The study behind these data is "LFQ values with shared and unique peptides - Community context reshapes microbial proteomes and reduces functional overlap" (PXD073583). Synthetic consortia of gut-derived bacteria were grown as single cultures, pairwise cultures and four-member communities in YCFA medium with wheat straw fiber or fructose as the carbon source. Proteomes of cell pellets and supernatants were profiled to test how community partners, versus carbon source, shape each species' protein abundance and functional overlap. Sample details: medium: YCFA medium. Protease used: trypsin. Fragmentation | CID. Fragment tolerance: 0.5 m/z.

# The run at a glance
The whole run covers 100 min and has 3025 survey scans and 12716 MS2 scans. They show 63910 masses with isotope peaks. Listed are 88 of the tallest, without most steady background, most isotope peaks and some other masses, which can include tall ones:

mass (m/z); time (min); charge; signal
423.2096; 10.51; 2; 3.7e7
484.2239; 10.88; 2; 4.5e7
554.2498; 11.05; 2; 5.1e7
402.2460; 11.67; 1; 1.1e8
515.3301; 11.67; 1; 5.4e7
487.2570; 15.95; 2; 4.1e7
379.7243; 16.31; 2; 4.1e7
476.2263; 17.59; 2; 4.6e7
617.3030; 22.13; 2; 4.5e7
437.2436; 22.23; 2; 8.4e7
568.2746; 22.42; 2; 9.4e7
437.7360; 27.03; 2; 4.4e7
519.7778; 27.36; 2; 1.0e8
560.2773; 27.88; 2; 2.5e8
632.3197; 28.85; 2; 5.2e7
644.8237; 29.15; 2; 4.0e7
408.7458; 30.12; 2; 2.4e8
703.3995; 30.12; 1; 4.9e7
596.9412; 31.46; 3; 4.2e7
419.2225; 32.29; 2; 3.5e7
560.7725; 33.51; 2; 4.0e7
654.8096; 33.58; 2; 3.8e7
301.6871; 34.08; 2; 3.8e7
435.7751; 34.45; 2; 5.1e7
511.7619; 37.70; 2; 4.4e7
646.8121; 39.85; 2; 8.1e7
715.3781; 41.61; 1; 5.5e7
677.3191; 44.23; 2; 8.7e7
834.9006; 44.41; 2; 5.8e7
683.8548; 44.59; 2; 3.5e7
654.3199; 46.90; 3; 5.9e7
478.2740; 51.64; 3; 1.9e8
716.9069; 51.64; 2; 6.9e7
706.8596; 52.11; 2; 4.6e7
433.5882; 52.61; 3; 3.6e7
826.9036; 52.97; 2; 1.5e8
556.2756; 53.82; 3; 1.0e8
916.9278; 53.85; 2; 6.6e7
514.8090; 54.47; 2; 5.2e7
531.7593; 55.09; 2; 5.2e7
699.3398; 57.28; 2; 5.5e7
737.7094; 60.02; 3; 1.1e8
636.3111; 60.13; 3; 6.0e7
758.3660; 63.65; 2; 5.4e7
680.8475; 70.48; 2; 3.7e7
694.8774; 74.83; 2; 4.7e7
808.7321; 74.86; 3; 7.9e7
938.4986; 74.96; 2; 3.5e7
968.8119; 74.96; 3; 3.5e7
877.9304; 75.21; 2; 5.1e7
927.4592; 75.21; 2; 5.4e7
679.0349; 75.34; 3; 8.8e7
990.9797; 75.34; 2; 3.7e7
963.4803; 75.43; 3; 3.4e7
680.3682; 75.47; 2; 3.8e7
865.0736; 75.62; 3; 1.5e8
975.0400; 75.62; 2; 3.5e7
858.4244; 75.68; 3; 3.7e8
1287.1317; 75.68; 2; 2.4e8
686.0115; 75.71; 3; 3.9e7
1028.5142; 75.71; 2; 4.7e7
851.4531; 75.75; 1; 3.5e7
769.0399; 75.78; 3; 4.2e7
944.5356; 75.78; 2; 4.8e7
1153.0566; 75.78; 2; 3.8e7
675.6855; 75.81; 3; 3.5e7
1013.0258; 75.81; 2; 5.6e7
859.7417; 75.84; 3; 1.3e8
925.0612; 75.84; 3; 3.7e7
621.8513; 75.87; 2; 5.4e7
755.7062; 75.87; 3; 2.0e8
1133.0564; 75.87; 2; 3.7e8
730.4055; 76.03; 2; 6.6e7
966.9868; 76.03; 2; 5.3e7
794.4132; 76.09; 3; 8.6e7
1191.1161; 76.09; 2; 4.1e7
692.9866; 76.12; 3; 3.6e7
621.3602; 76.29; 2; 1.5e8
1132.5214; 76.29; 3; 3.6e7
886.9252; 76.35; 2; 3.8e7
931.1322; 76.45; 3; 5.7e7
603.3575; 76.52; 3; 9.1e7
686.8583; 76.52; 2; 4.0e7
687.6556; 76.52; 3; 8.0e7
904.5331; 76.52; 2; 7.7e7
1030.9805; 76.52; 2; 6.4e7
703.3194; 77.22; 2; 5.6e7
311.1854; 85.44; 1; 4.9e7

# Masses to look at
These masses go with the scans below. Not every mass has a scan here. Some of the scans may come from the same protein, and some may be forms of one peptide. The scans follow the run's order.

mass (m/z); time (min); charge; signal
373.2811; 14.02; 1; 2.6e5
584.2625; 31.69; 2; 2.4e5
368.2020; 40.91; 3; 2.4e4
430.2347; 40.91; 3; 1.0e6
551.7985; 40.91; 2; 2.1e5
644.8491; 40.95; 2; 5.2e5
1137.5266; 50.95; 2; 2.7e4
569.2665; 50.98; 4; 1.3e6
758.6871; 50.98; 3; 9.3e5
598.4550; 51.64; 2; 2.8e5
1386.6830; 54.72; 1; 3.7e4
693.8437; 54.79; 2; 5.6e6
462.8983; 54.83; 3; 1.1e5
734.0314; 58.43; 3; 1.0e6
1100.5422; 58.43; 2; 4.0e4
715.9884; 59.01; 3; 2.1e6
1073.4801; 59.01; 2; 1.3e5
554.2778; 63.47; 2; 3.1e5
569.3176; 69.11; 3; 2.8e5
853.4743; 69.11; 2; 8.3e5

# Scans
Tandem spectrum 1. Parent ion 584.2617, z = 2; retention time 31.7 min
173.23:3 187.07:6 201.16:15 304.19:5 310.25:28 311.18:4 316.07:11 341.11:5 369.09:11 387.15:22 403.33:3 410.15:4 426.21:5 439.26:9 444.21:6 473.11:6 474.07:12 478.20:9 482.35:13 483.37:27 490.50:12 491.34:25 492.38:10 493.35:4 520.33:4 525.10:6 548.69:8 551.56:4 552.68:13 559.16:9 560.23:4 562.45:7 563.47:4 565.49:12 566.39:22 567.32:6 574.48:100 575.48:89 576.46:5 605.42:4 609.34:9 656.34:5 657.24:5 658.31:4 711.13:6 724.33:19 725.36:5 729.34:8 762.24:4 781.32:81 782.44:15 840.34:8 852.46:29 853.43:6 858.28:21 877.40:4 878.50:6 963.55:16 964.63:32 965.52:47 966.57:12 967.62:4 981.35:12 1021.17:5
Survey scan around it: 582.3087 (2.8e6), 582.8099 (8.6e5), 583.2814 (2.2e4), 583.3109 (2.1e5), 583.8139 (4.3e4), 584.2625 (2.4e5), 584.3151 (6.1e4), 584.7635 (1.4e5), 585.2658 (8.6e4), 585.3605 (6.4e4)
Peaks accounted for: 310.25 y2, 439.26 y3, 609.34 y5, 724.33 y6, 781.32 y7, 852.46 y8, 981.35 y9, 491.34 y9^2+, 548.69 y10^2+, 187.07 b2, 316.07 b3, 387.15 b4, 444.21 b5, 559.16 b6, 729.34 b8, 858.28 b9, 482.35 y9-H2O^2+, 369.09 b4-H2O, 426.21 b5-H2O, 711.13 b8-H2O, 840.34 b9-H2O, 560.23 b6 isotope, 725.36 y6 isotope, 782.44 y7 isotope, 853.43 y8 isotope
Interpretation: ADEAGDGLEYK (99%)
Protein: Listeria/Bacterioides repeat-containing protein (SAMN02745229_03511, A0A1M6DFM6, Butyrivibrio fibrisolvens)

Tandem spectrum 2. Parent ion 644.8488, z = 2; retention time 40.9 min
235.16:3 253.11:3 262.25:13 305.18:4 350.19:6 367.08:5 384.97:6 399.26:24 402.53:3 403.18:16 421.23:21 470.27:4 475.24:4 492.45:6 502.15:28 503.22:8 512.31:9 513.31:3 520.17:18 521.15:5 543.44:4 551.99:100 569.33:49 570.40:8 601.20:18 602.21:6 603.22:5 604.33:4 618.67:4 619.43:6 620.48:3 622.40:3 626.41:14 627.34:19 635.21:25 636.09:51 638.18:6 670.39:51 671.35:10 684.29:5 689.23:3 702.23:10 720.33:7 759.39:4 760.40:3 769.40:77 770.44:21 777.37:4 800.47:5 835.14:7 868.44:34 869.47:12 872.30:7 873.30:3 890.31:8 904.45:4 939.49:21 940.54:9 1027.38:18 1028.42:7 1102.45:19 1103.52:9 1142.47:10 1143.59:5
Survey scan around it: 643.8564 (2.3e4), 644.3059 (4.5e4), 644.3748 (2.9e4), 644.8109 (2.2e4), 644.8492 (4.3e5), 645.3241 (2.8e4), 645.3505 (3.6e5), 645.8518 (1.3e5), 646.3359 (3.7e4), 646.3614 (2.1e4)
Peaks accounted for: 262.25 y2, 399.26 y3, 512.31 y4, 569.33 y5, 670.39 y6, 769.40 y7, 868.44 y8, 939.49 y9, 470.27 y9^2+, 1102.45 y10, 551.99 y10^2+, 350.19 b3, 421.23 b4, 520.17 b5, 619.43 b6, 720.33 b7, 777.37 b8, 890.31 b9, 1027.38 b10, 1142.47 b11, 403.18 b4-H2O, 502.15 b5-H2O, 702.23 b7-H2O, 759.39 b8-H2O, 601.20 b6-H2O or y11^2+, 636.09 prec-H2O^2+, 503.22 b5-H2O isotope, 513.31 y4 isotope, 521.15 b5 isotope, 570.40 y5 isotope, 620.48 b6 isotope, 671.35 y6 isotope, 770.44 y7 isotope, 869.47 y8 isotope, 940.54 y9 isotope, 1028.42 b10 isotope, 1103.52 y10 isotope, 1143.59 b11 isotope
Interpretation: SVYAVVTGIHDK (99%)
Protein: Listeria/Bacterioides repeat-containing protein (SAMN02745229_03511, A0A1M6DFM6, Butyrivibrio fibrisolvens)

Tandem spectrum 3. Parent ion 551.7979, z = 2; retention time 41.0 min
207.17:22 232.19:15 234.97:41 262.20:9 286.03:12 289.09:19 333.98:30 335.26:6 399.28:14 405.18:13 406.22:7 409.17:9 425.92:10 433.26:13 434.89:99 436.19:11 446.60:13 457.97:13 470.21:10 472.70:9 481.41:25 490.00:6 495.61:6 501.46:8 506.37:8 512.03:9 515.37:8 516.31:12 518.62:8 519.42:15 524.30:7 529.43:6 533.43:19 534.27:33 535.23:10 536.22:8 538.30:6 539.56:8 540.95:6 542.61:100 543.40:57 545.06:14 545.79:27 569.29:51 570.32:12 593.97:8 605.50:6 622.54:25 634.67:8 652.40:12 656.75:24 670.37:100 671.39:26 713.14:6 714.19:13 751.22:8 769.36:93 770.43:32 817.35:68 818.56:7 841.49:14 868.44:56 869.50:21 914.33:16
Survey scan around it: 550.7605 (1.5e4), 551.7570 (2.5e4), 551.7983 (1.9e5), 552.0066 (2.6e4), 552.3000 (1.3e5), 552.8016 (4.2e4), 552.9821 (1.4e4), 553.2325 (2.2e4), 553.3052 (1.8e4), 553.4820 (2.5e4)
Against scan 2, the neutral mass is about 186.10 Da lighter. The peaks in common include that scan's y2, y3, y5, y6, y7, y8 and y9^2+. Moved by the same mass: scan 2's b4 to 234.97 (b2 here), b6 to 433.26 (b4 here), b7 to 534.27 (b5 here), b10 to 841.49 (b8 here).
Peaks accounted for: 262.20 y2, 399.28 y3, 569.29 y5, 670.37 y6, 769.36 y7, 868.44 y8, 434.89 y8^2+, 470.21 y9^2+, 234.97 b2, 433.26 b4, 534.27 b5, 841.49 b8, 516.31 b5-H2O, 207.17 a2, 405.18 a4, 542.61 prec-H2O^2+, 535.23 b5 isotope, 570.32 y5 isotope, 671.39 y6 isotope, 770.43 y7 isotope, 869.50 y8 isotope
Interpretation: YAVVTGIHDK (99%)
Protein: Listeria/Bacterioides repeat-containing protein (SAMN02745229_03511, A0A1M6DFM6, Butyrivibrio fibrisolvens)

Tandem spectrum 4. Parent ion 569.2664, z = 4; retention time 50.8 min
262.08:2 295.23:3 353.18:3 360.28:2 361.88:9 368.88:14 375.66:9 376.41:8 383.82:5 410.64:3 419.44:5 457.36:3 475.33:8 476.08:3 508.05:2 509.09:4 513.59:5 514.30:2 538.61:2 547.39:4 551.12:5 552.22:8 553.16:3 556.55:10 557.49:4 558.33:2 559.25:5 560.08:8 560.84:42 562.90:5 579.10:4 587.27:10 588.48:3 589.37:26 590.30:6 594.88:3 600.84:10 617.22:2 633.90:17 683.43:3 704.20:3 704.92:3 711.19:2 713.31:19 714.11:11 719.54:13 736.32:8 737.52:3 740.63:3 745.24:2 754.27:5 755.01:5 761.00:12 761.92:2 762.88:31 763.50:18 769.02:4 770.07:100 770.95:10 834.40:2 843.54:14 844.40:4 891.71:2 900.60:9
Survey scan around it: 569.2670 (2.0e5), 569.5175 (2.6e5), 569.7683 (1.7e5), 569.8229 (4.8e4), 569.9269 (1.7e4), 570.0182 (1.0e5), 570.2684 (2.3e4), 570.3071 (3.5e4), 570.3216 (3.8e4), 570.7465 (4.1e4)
Peaks accounted for: 475.33 y4, 589.37 y5, 736.32 y6, 368.88 y6^2+, 719.54 y12^2+, 762.88 y13^2+, 587.27 b5, 375.66 b6^2+, 713.31 b12^2+, 770.07 b13^2+, 843.54 b14^2+, 900.60 b15^2+, 600.84 b15^3+, 761.00 b13-H2O^2+, 633.90 b16^3+ or y16-H2O^3+, 590.30 y5 isotope
Interpretation: KNDNDYSYRPGDIFNVNDK (99%)
Protein: Listeria/Bacterioides repeat-containing protein (SAMN02745229_03511, A0A1M6DFM6, Butyrivibrio fibrisolvens)

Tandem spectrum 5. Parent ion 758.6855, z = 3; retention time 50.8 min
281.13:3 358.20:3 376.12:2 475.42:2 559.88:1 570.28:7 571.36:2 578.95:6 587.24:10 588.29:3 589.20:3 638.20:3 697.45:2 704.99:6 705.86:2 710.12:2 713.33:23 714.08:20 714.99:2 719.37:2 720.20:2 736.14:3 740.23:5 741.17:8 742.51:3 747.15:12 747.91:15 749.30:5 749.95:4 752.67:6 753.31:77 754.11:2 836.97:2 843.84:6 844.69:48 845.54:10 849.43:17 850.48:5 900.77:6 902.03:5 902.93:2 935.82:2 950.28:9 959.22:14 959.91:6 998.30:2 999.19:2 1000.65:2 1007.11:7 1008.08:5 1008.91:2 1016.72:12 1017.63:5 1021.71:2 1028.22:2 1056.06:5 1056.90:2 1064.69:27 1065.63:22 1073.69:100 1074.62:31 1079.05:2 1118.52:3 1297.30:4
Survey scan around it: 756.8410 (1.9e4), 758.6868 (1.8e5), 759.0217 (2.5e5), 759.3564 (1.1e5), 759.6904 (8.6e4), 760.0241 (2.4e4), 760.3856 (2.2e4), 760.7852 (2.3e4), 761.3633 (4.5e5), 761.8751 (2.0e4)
Peaks accounted for: 849.43 y7, 1118.52 y10, 844.69 y14^2+, 902.03 y15^2+, 959.22 y16^2+, 1016.72 y17^2+, 1073.69 y18^2+, 587.24 b5, 578.95 b9^2+, 713.33 b12^2+, 1007.11 b17^2+, 950.28 b16^2+ or y16-H2O^2+, 1064.69 b18^2+ or y18-H2O^2+, 588.29 b5 isotope, 850.48 y7 isotope
Interpretation: KNDNDYSYRPGDIFNVNDK (99%)
Protein: Listeria/Bacterioides repeat-containing protein (SAMN02745229_03511, A0A1M6DFM6, Butyrivibrio fibrisolvens)

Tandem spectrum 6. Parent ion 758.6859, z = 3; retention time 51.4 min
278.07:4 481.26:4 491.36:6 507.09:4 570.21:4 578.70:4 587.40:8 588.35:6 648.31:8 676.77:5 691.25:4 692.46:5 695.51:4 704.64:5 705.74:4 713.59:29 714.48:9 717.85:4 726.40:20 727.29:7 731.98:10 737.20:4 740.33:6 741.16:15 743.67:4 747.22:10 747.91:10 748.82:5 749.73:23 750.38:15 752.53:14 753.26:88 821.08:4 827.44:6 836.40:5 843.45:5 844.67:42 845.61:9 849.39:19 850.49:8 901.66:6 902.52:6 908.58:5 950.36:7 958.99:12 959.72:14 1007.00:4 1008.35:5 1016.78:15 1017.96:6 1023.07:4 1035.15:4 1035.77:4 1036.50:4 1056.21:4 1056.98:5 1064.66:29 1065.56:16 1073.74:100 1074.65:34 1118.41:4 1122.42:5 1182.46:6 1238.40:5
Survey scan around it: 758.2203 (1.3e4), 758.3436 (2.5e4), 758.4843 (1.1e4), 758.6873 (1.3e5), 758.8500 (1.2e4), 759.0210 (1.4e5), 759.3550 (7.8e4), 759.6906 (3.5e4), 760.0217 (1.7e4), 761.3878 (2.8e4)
The same neutral mass as scan 4, in a different charge state. Shared peaks include scan 4's b5, b12^2+ and b14^2+.
Peaks accounted for: 849.39 y7, 844.67 y14^2+, 958.99 y16^2+, 1016.78 y17^2+, 1073.74 y18^2+, 587.40 b5, 750.38 b6, 713.59 b12^2+, 843.45 b14^2+, 1007.00 b17^2+, 1064.66 b18^2+ or y18-H2O^2+, 850.49 y7 isotope
Interpretation: KNDNDYSYRPGDIFNVNDK (99%)
Protein: Listeria/Bacterioides repeat-containing protein (SAMN02745229_03511, A0A1M6DFM6, Butyrivibrio fibrisolvens)

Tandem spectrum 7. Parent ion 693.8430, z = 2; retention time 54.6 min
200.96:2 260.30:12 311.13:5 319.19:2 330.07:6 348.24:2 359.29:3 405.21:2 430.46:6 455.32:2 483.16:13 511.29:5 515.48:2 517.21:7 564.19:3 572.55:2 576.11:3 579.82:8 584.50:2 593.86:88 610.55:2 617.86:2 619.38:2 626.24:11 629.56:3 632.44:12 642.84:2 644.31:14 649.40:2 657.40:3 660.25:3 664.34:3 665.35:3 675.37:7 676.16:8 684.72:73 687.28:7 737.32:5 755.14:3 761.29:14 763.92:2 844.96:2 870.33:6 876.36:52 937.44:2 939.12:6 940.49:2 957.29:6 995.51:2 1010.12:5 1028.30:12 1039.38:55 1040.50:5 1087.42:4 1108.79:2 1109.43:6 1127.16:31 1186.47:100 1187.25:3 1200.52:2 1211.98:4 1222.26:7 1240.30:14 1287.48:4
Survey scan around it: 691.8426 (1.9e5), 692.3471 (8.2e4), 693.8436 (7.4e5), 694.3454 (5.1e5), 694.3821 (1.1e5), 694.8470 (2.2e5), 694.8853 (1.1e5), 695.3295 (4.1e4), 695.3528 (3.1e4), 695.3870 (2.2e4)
Peaks accounted for: 260.30 y2, 359.29 y3, 517.21 y5, 632.44 y6, 761.29 y7, 876.36 y8, 1039.38 y9, 1186.47 y10, 593.86 y10^2+, 1287.48 y11, 644.31 y11^2+, 200.96 b2, 348.24 b3, 626.24 b5, 755.14 b6, 870.33 b7, 957.29 b8, 1028.30 b9, 1240.30 b11, 330.07 b3-H2O, 737.32 b6-H2O, 1109.43 b10-H2O, 483.16 a4, 684.72 prec-H2O^2+, 1040.50 y9 isotope
Interpretation: VTFYDEDSAVLK (99%)
Protein: Listeria/Bacterioides repeat-containing protein (SAMN02745229_03511, A0A1M6DFM6, Butyrivibrio fibrisolvens)

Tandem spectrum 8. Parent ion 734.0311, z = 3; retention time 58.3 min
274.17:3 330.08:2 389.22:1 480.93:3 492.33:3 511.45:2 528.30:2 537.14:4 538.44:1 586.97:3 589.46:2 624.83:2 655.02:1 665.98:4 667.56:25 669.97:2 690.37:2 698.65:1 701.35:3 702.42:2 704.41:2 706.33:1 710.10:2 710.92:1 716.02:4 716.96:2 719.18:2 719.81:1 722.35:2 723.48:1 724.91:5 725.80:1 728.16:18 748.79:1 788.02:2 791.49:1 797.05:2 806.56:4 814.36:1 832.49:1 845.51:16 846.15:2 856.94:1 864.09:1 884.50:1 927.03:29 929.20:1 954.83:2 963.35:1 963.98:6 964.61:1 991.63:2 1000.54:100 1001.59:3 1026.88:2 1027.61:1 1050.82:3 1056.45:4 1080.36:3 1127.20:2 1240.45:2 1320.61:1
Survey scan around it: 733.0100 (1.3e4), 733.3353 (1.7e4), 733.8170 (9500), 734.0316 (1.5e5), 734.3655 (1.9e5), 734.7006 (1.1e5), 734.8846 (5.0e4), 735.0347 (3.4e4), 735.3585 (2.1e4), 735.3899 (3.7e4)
Peaks accounted for: 274.17 y2, 480.93 y8^2+, 586.97 y10^2+, 665.98 y12^2+, 788.02 y14^2+, 845.51 y15^2+, 927.03 y16^2+, 1000.54 y17^2+, 667.56 y17^3+, 701.35 y18^3+, 806.56 b14^2+, 963.98 b17^2+, 728.16 prec-H2O^3+
Interpretation: VTFYDEDSAVLKQDTVDVR (99%)
Protein: Listeria/Bacterioides repeat-containing protein (SAMN02745229_03511, A0A1M6DFM6, Butyrivibrio fibrisolvens)

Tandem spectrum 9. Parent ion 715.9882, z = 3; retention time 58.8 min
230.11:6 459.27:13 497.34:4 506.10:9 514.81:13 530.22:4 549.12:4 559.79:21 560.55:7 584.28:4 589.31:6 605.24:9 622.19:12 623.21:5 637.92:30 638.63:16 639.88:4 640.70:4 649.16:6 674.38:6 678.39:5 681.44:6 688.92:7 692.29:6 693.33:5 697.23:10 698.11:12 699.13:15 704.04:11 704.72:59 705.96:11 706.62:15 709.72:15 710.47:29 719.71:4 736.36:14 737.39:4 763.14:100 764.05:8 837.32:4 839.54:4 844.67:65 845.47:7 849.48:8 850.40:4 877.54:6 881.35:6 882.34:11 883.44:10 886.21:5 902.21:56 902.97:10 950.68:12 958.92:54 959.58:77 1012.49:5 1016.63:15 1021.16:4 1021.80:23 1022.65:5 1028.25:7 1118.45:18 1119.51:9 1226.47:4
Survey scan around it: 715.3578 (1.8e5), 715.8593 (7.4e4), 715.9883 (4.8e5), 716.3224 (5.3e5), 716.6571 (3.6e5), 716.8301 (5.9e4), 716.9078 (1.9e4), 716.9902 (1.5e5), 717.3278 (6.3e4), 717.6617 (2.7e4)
Against scan 5, this peptide measures about 128.09 Da lighter. The peaks in common include that scan's y7, y10, y14^2+, y15^2+, y16^2+ and y17^2+. Shifted by that mass, divided by the ion's charge: that scan's b5 to 459.27 (b4 here), b9^2+ to 514.81 (b8^2+ here).
Peaks accounted for: 589.31 y5, 736.36 y6, 849.48 y7, 1021.80 y9, 1118.45 y10, 559.79 y10^2+, 637.92 y11^2+, 719.71 y12^2+, 763.14 y13^2+, 844.67 y14^2+, 902.21 y15^2+, 958.92 y16^2+, 1016.63 y17^2+, 230.11 b2, 459.27 b4, 622.19 b5, 514.81 b8^2+, 886.21 b15^2+, 605.24 b5-NH3, 692.29 b6-NH3, 623.21 b5 isotope, 737.39 y6 isotope, 850.40 y7 isotope, 1022.65 y9 isotope, 1119.51 y10 isotope
Interpretation: NDNDYSYRPGDIFNVNDK (99%)
Protein: Listeria/Bacterioides repeat-containing protein (SAMN02745229_03511, A0A1M6DFM6, Butyrivibrio fibrisolvens)

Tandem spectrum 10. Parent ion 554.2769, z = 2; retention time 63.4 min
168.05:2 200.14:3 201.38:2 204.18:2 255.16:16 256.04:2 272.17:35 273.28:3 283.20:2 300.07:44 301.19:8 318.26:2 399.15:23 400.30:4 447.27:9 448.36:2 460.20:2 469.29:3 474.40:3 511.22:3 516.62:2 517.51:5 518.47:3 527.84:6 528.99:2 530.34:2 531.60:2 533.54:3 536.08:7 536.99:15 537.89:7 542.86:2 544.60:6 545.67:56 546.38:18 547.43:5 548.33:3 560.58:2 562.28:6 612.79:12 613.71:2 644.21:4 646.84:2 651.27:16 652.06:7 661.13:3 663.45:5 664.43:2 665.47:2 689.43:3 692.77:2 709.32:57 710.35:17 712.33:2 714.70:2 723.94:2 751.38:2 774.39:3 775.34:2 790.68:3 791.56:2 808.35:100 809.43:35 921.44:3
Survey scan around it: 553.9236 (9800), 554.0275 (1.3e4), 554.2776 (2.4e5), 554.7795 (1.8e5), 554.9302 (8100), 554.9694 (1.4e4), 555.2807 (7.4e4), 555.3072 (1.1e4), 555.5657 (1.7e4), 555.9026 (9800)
Peaks accounted for: 204.18 y2, 447.27 y4, 562.28 y5, 709.32 y6, 808.35 y7, 921.44 y8, 300.07 b2, 399.15 b3, 546.38 b4, 272.17 a2, 545.67 prec-H2O^2+, 400.30 b3 isotope, 448.36 y4 isotope, 547.43 b4 isotope, 710.35 y6 isotope, 809.43 y7 isotope
Interpretation: WLVFDENGK (99%)
Protein: Listeria/Bacterioides repeat-containing protein (SAMN02745229_03511, A0A1M6DFM6, Butyrivibrio fibrisolvens)

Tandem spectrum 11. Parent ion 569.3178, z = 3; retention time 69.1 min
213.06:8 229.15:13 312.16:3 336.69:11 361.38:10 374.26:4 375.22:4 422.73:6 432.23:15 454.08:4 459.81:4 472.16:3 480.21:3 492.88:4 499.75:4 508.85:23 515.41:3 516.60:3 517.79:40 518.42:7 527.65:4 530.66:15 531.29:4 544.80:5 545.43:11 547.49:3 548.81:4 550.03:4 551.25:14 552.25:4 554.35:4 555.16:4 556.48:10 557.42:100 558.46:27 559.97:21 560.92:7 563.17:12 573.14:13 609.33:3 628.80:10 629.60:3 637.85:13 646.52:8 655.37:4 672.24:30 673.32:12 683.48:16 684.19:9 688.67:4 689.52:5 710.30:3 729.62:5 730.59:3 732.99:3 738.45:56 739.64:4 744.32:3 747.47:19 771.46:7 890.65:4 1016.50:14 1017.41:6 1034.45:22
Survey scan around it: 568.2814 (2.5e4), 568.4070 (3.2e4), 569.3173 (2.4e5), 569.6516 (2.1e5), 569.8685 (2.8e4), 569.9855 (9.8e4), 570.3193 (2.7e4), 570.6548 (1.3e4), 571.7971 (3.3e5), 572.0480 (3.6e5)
Peaks accounted for: 361.38 y3, 432.23 y4, 545.43 y5, 646.52 y6, 1034.45 y10, 517.79 y10^2+, 213.06 b2, 312.16 b3, 573.14 b5, 672.24 b6, 336.69 b6^2+, 480.21 b9^2+, 530.66 b10^2+, 637.85 b12^2+, 1016.50 y10-H2O, 508.85 y10-H2O^2+, 738.45 y14-H2O^2+, 655.37 b6-NH3, 628.80 b12-H2O^2+, 747.47 y7 or y14^2+, 1017.41 y10-H2O isotope
Interpretation: LVVNFVN(deam)GDTTIATIK (90%)
Protein: Listeria/Bacterioides repeat-containing protein (SAMN02745229_03511, A0A1M6DFM6, Butyrivibrio fibrisolvens)

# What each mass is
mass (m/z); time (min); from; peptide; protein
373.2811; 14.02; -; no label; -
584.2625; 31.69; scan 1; ADEAGDGLEYK; Listeria/Bacterioides repeat-containing protein (A0A1M6DFM6)
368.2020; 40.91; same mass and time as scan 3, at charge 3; YAVVTGIHDK; Listeria/Bacterioides repeat-containing protein (A0A1M6DFM6)
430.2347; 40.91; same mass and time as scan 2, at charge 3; SVYAVVTGIHDK; Listeria/Bacterioides repeat-containing protein (A0A1M6DFM6)
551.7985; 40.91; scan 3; YAVVTGIHDK; Listeria/Bacterioides repeat-containing protein (A0A1M6DFM6)
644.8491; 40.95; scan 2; SVYAVVTGIHDK; Listeria/Bacterioides repeat-containing protein (A0A1M6DFM6)
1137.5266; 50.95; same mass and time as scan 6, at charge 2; KNDNDYSYRPGDIFNVNDK; Listeria/Bacterioides repeat-containing protein (A0A1M6DFM6)
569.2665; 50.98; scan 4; KNDNDYSYRPGDIFNVNDK; Listeria/Bacterioides repeat-containing protein (A0A1M6DFM6)
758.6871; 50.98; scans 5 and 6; KNDNDYSYRPGDIFNVNDK; Listeria/Bacterioides repeat-containing protein (A0A1M6DFM6)
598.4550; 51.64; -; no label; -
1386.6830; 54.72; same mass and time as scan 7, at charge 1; VTFYDEDSAVLK; Listeria/Bacterioides repeat-containing protein (A0A1M6DFM6)
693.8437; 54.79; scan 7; VTFYDEDSAVLK; Listeria/Bacterioides repeat-containing protein (A0A1M6DFM6)
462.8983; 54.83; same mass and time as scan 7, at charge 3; VTFYDEDSAVLK; Listeria/Bacterioides repeat-containing protein (A0A1M6DFM6)
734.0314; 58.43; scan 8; VTFYDEDSAVLKQDTVDVR; Listeria/Bacterioides repeat-containing protein (A0A1M6DFM6)
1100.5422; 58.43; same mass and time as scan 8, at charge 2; VTFYDEDSAVLKQDTVDVR; Listeria/Bacterioides repeat-containing protein (A0A1M6DFM6)
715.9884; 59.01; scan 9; NDNDYSYRPGDIFNVNDK; Listeria/Bacterioides repeat-containing protein (A0A1M6DFM6)
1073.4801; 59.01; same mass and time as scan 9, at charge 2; NDNDYSYRPGDIFNVNDK; Listeria/Bacterioides repeat-containing protein (A0A1M6DFM6)
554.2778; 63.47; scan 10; WLVFDENGK; Listeria/Bacterioides repeat-containing protein (A0A1M6DFM6)
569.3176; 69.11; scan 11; LVVNFVN(deam)GDTTIATIK; Listeria/Bacterioides repeat-containing protein (A0A1M6DFM6)
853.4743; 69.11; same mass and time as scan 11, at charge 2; LVVNFVN(deam)GDTTIATIK; Listeria/Bacterioides repeat-containing protein (A0A1M6DFM6)

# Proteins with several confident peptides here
- Scans 1, 2, 3, 4, 5, 6, 7, 8, 9, 10 and 11: 9 peptides of Listeria/Bacterioides repeat-containing protein (SAMN02745229_03511, A0A1M6DFM6, Butyrivibrio fibrisolvens). These scans cover residues 541-552, 556-571, 648-677, 706-724 and 742-750 of its 1639 residues.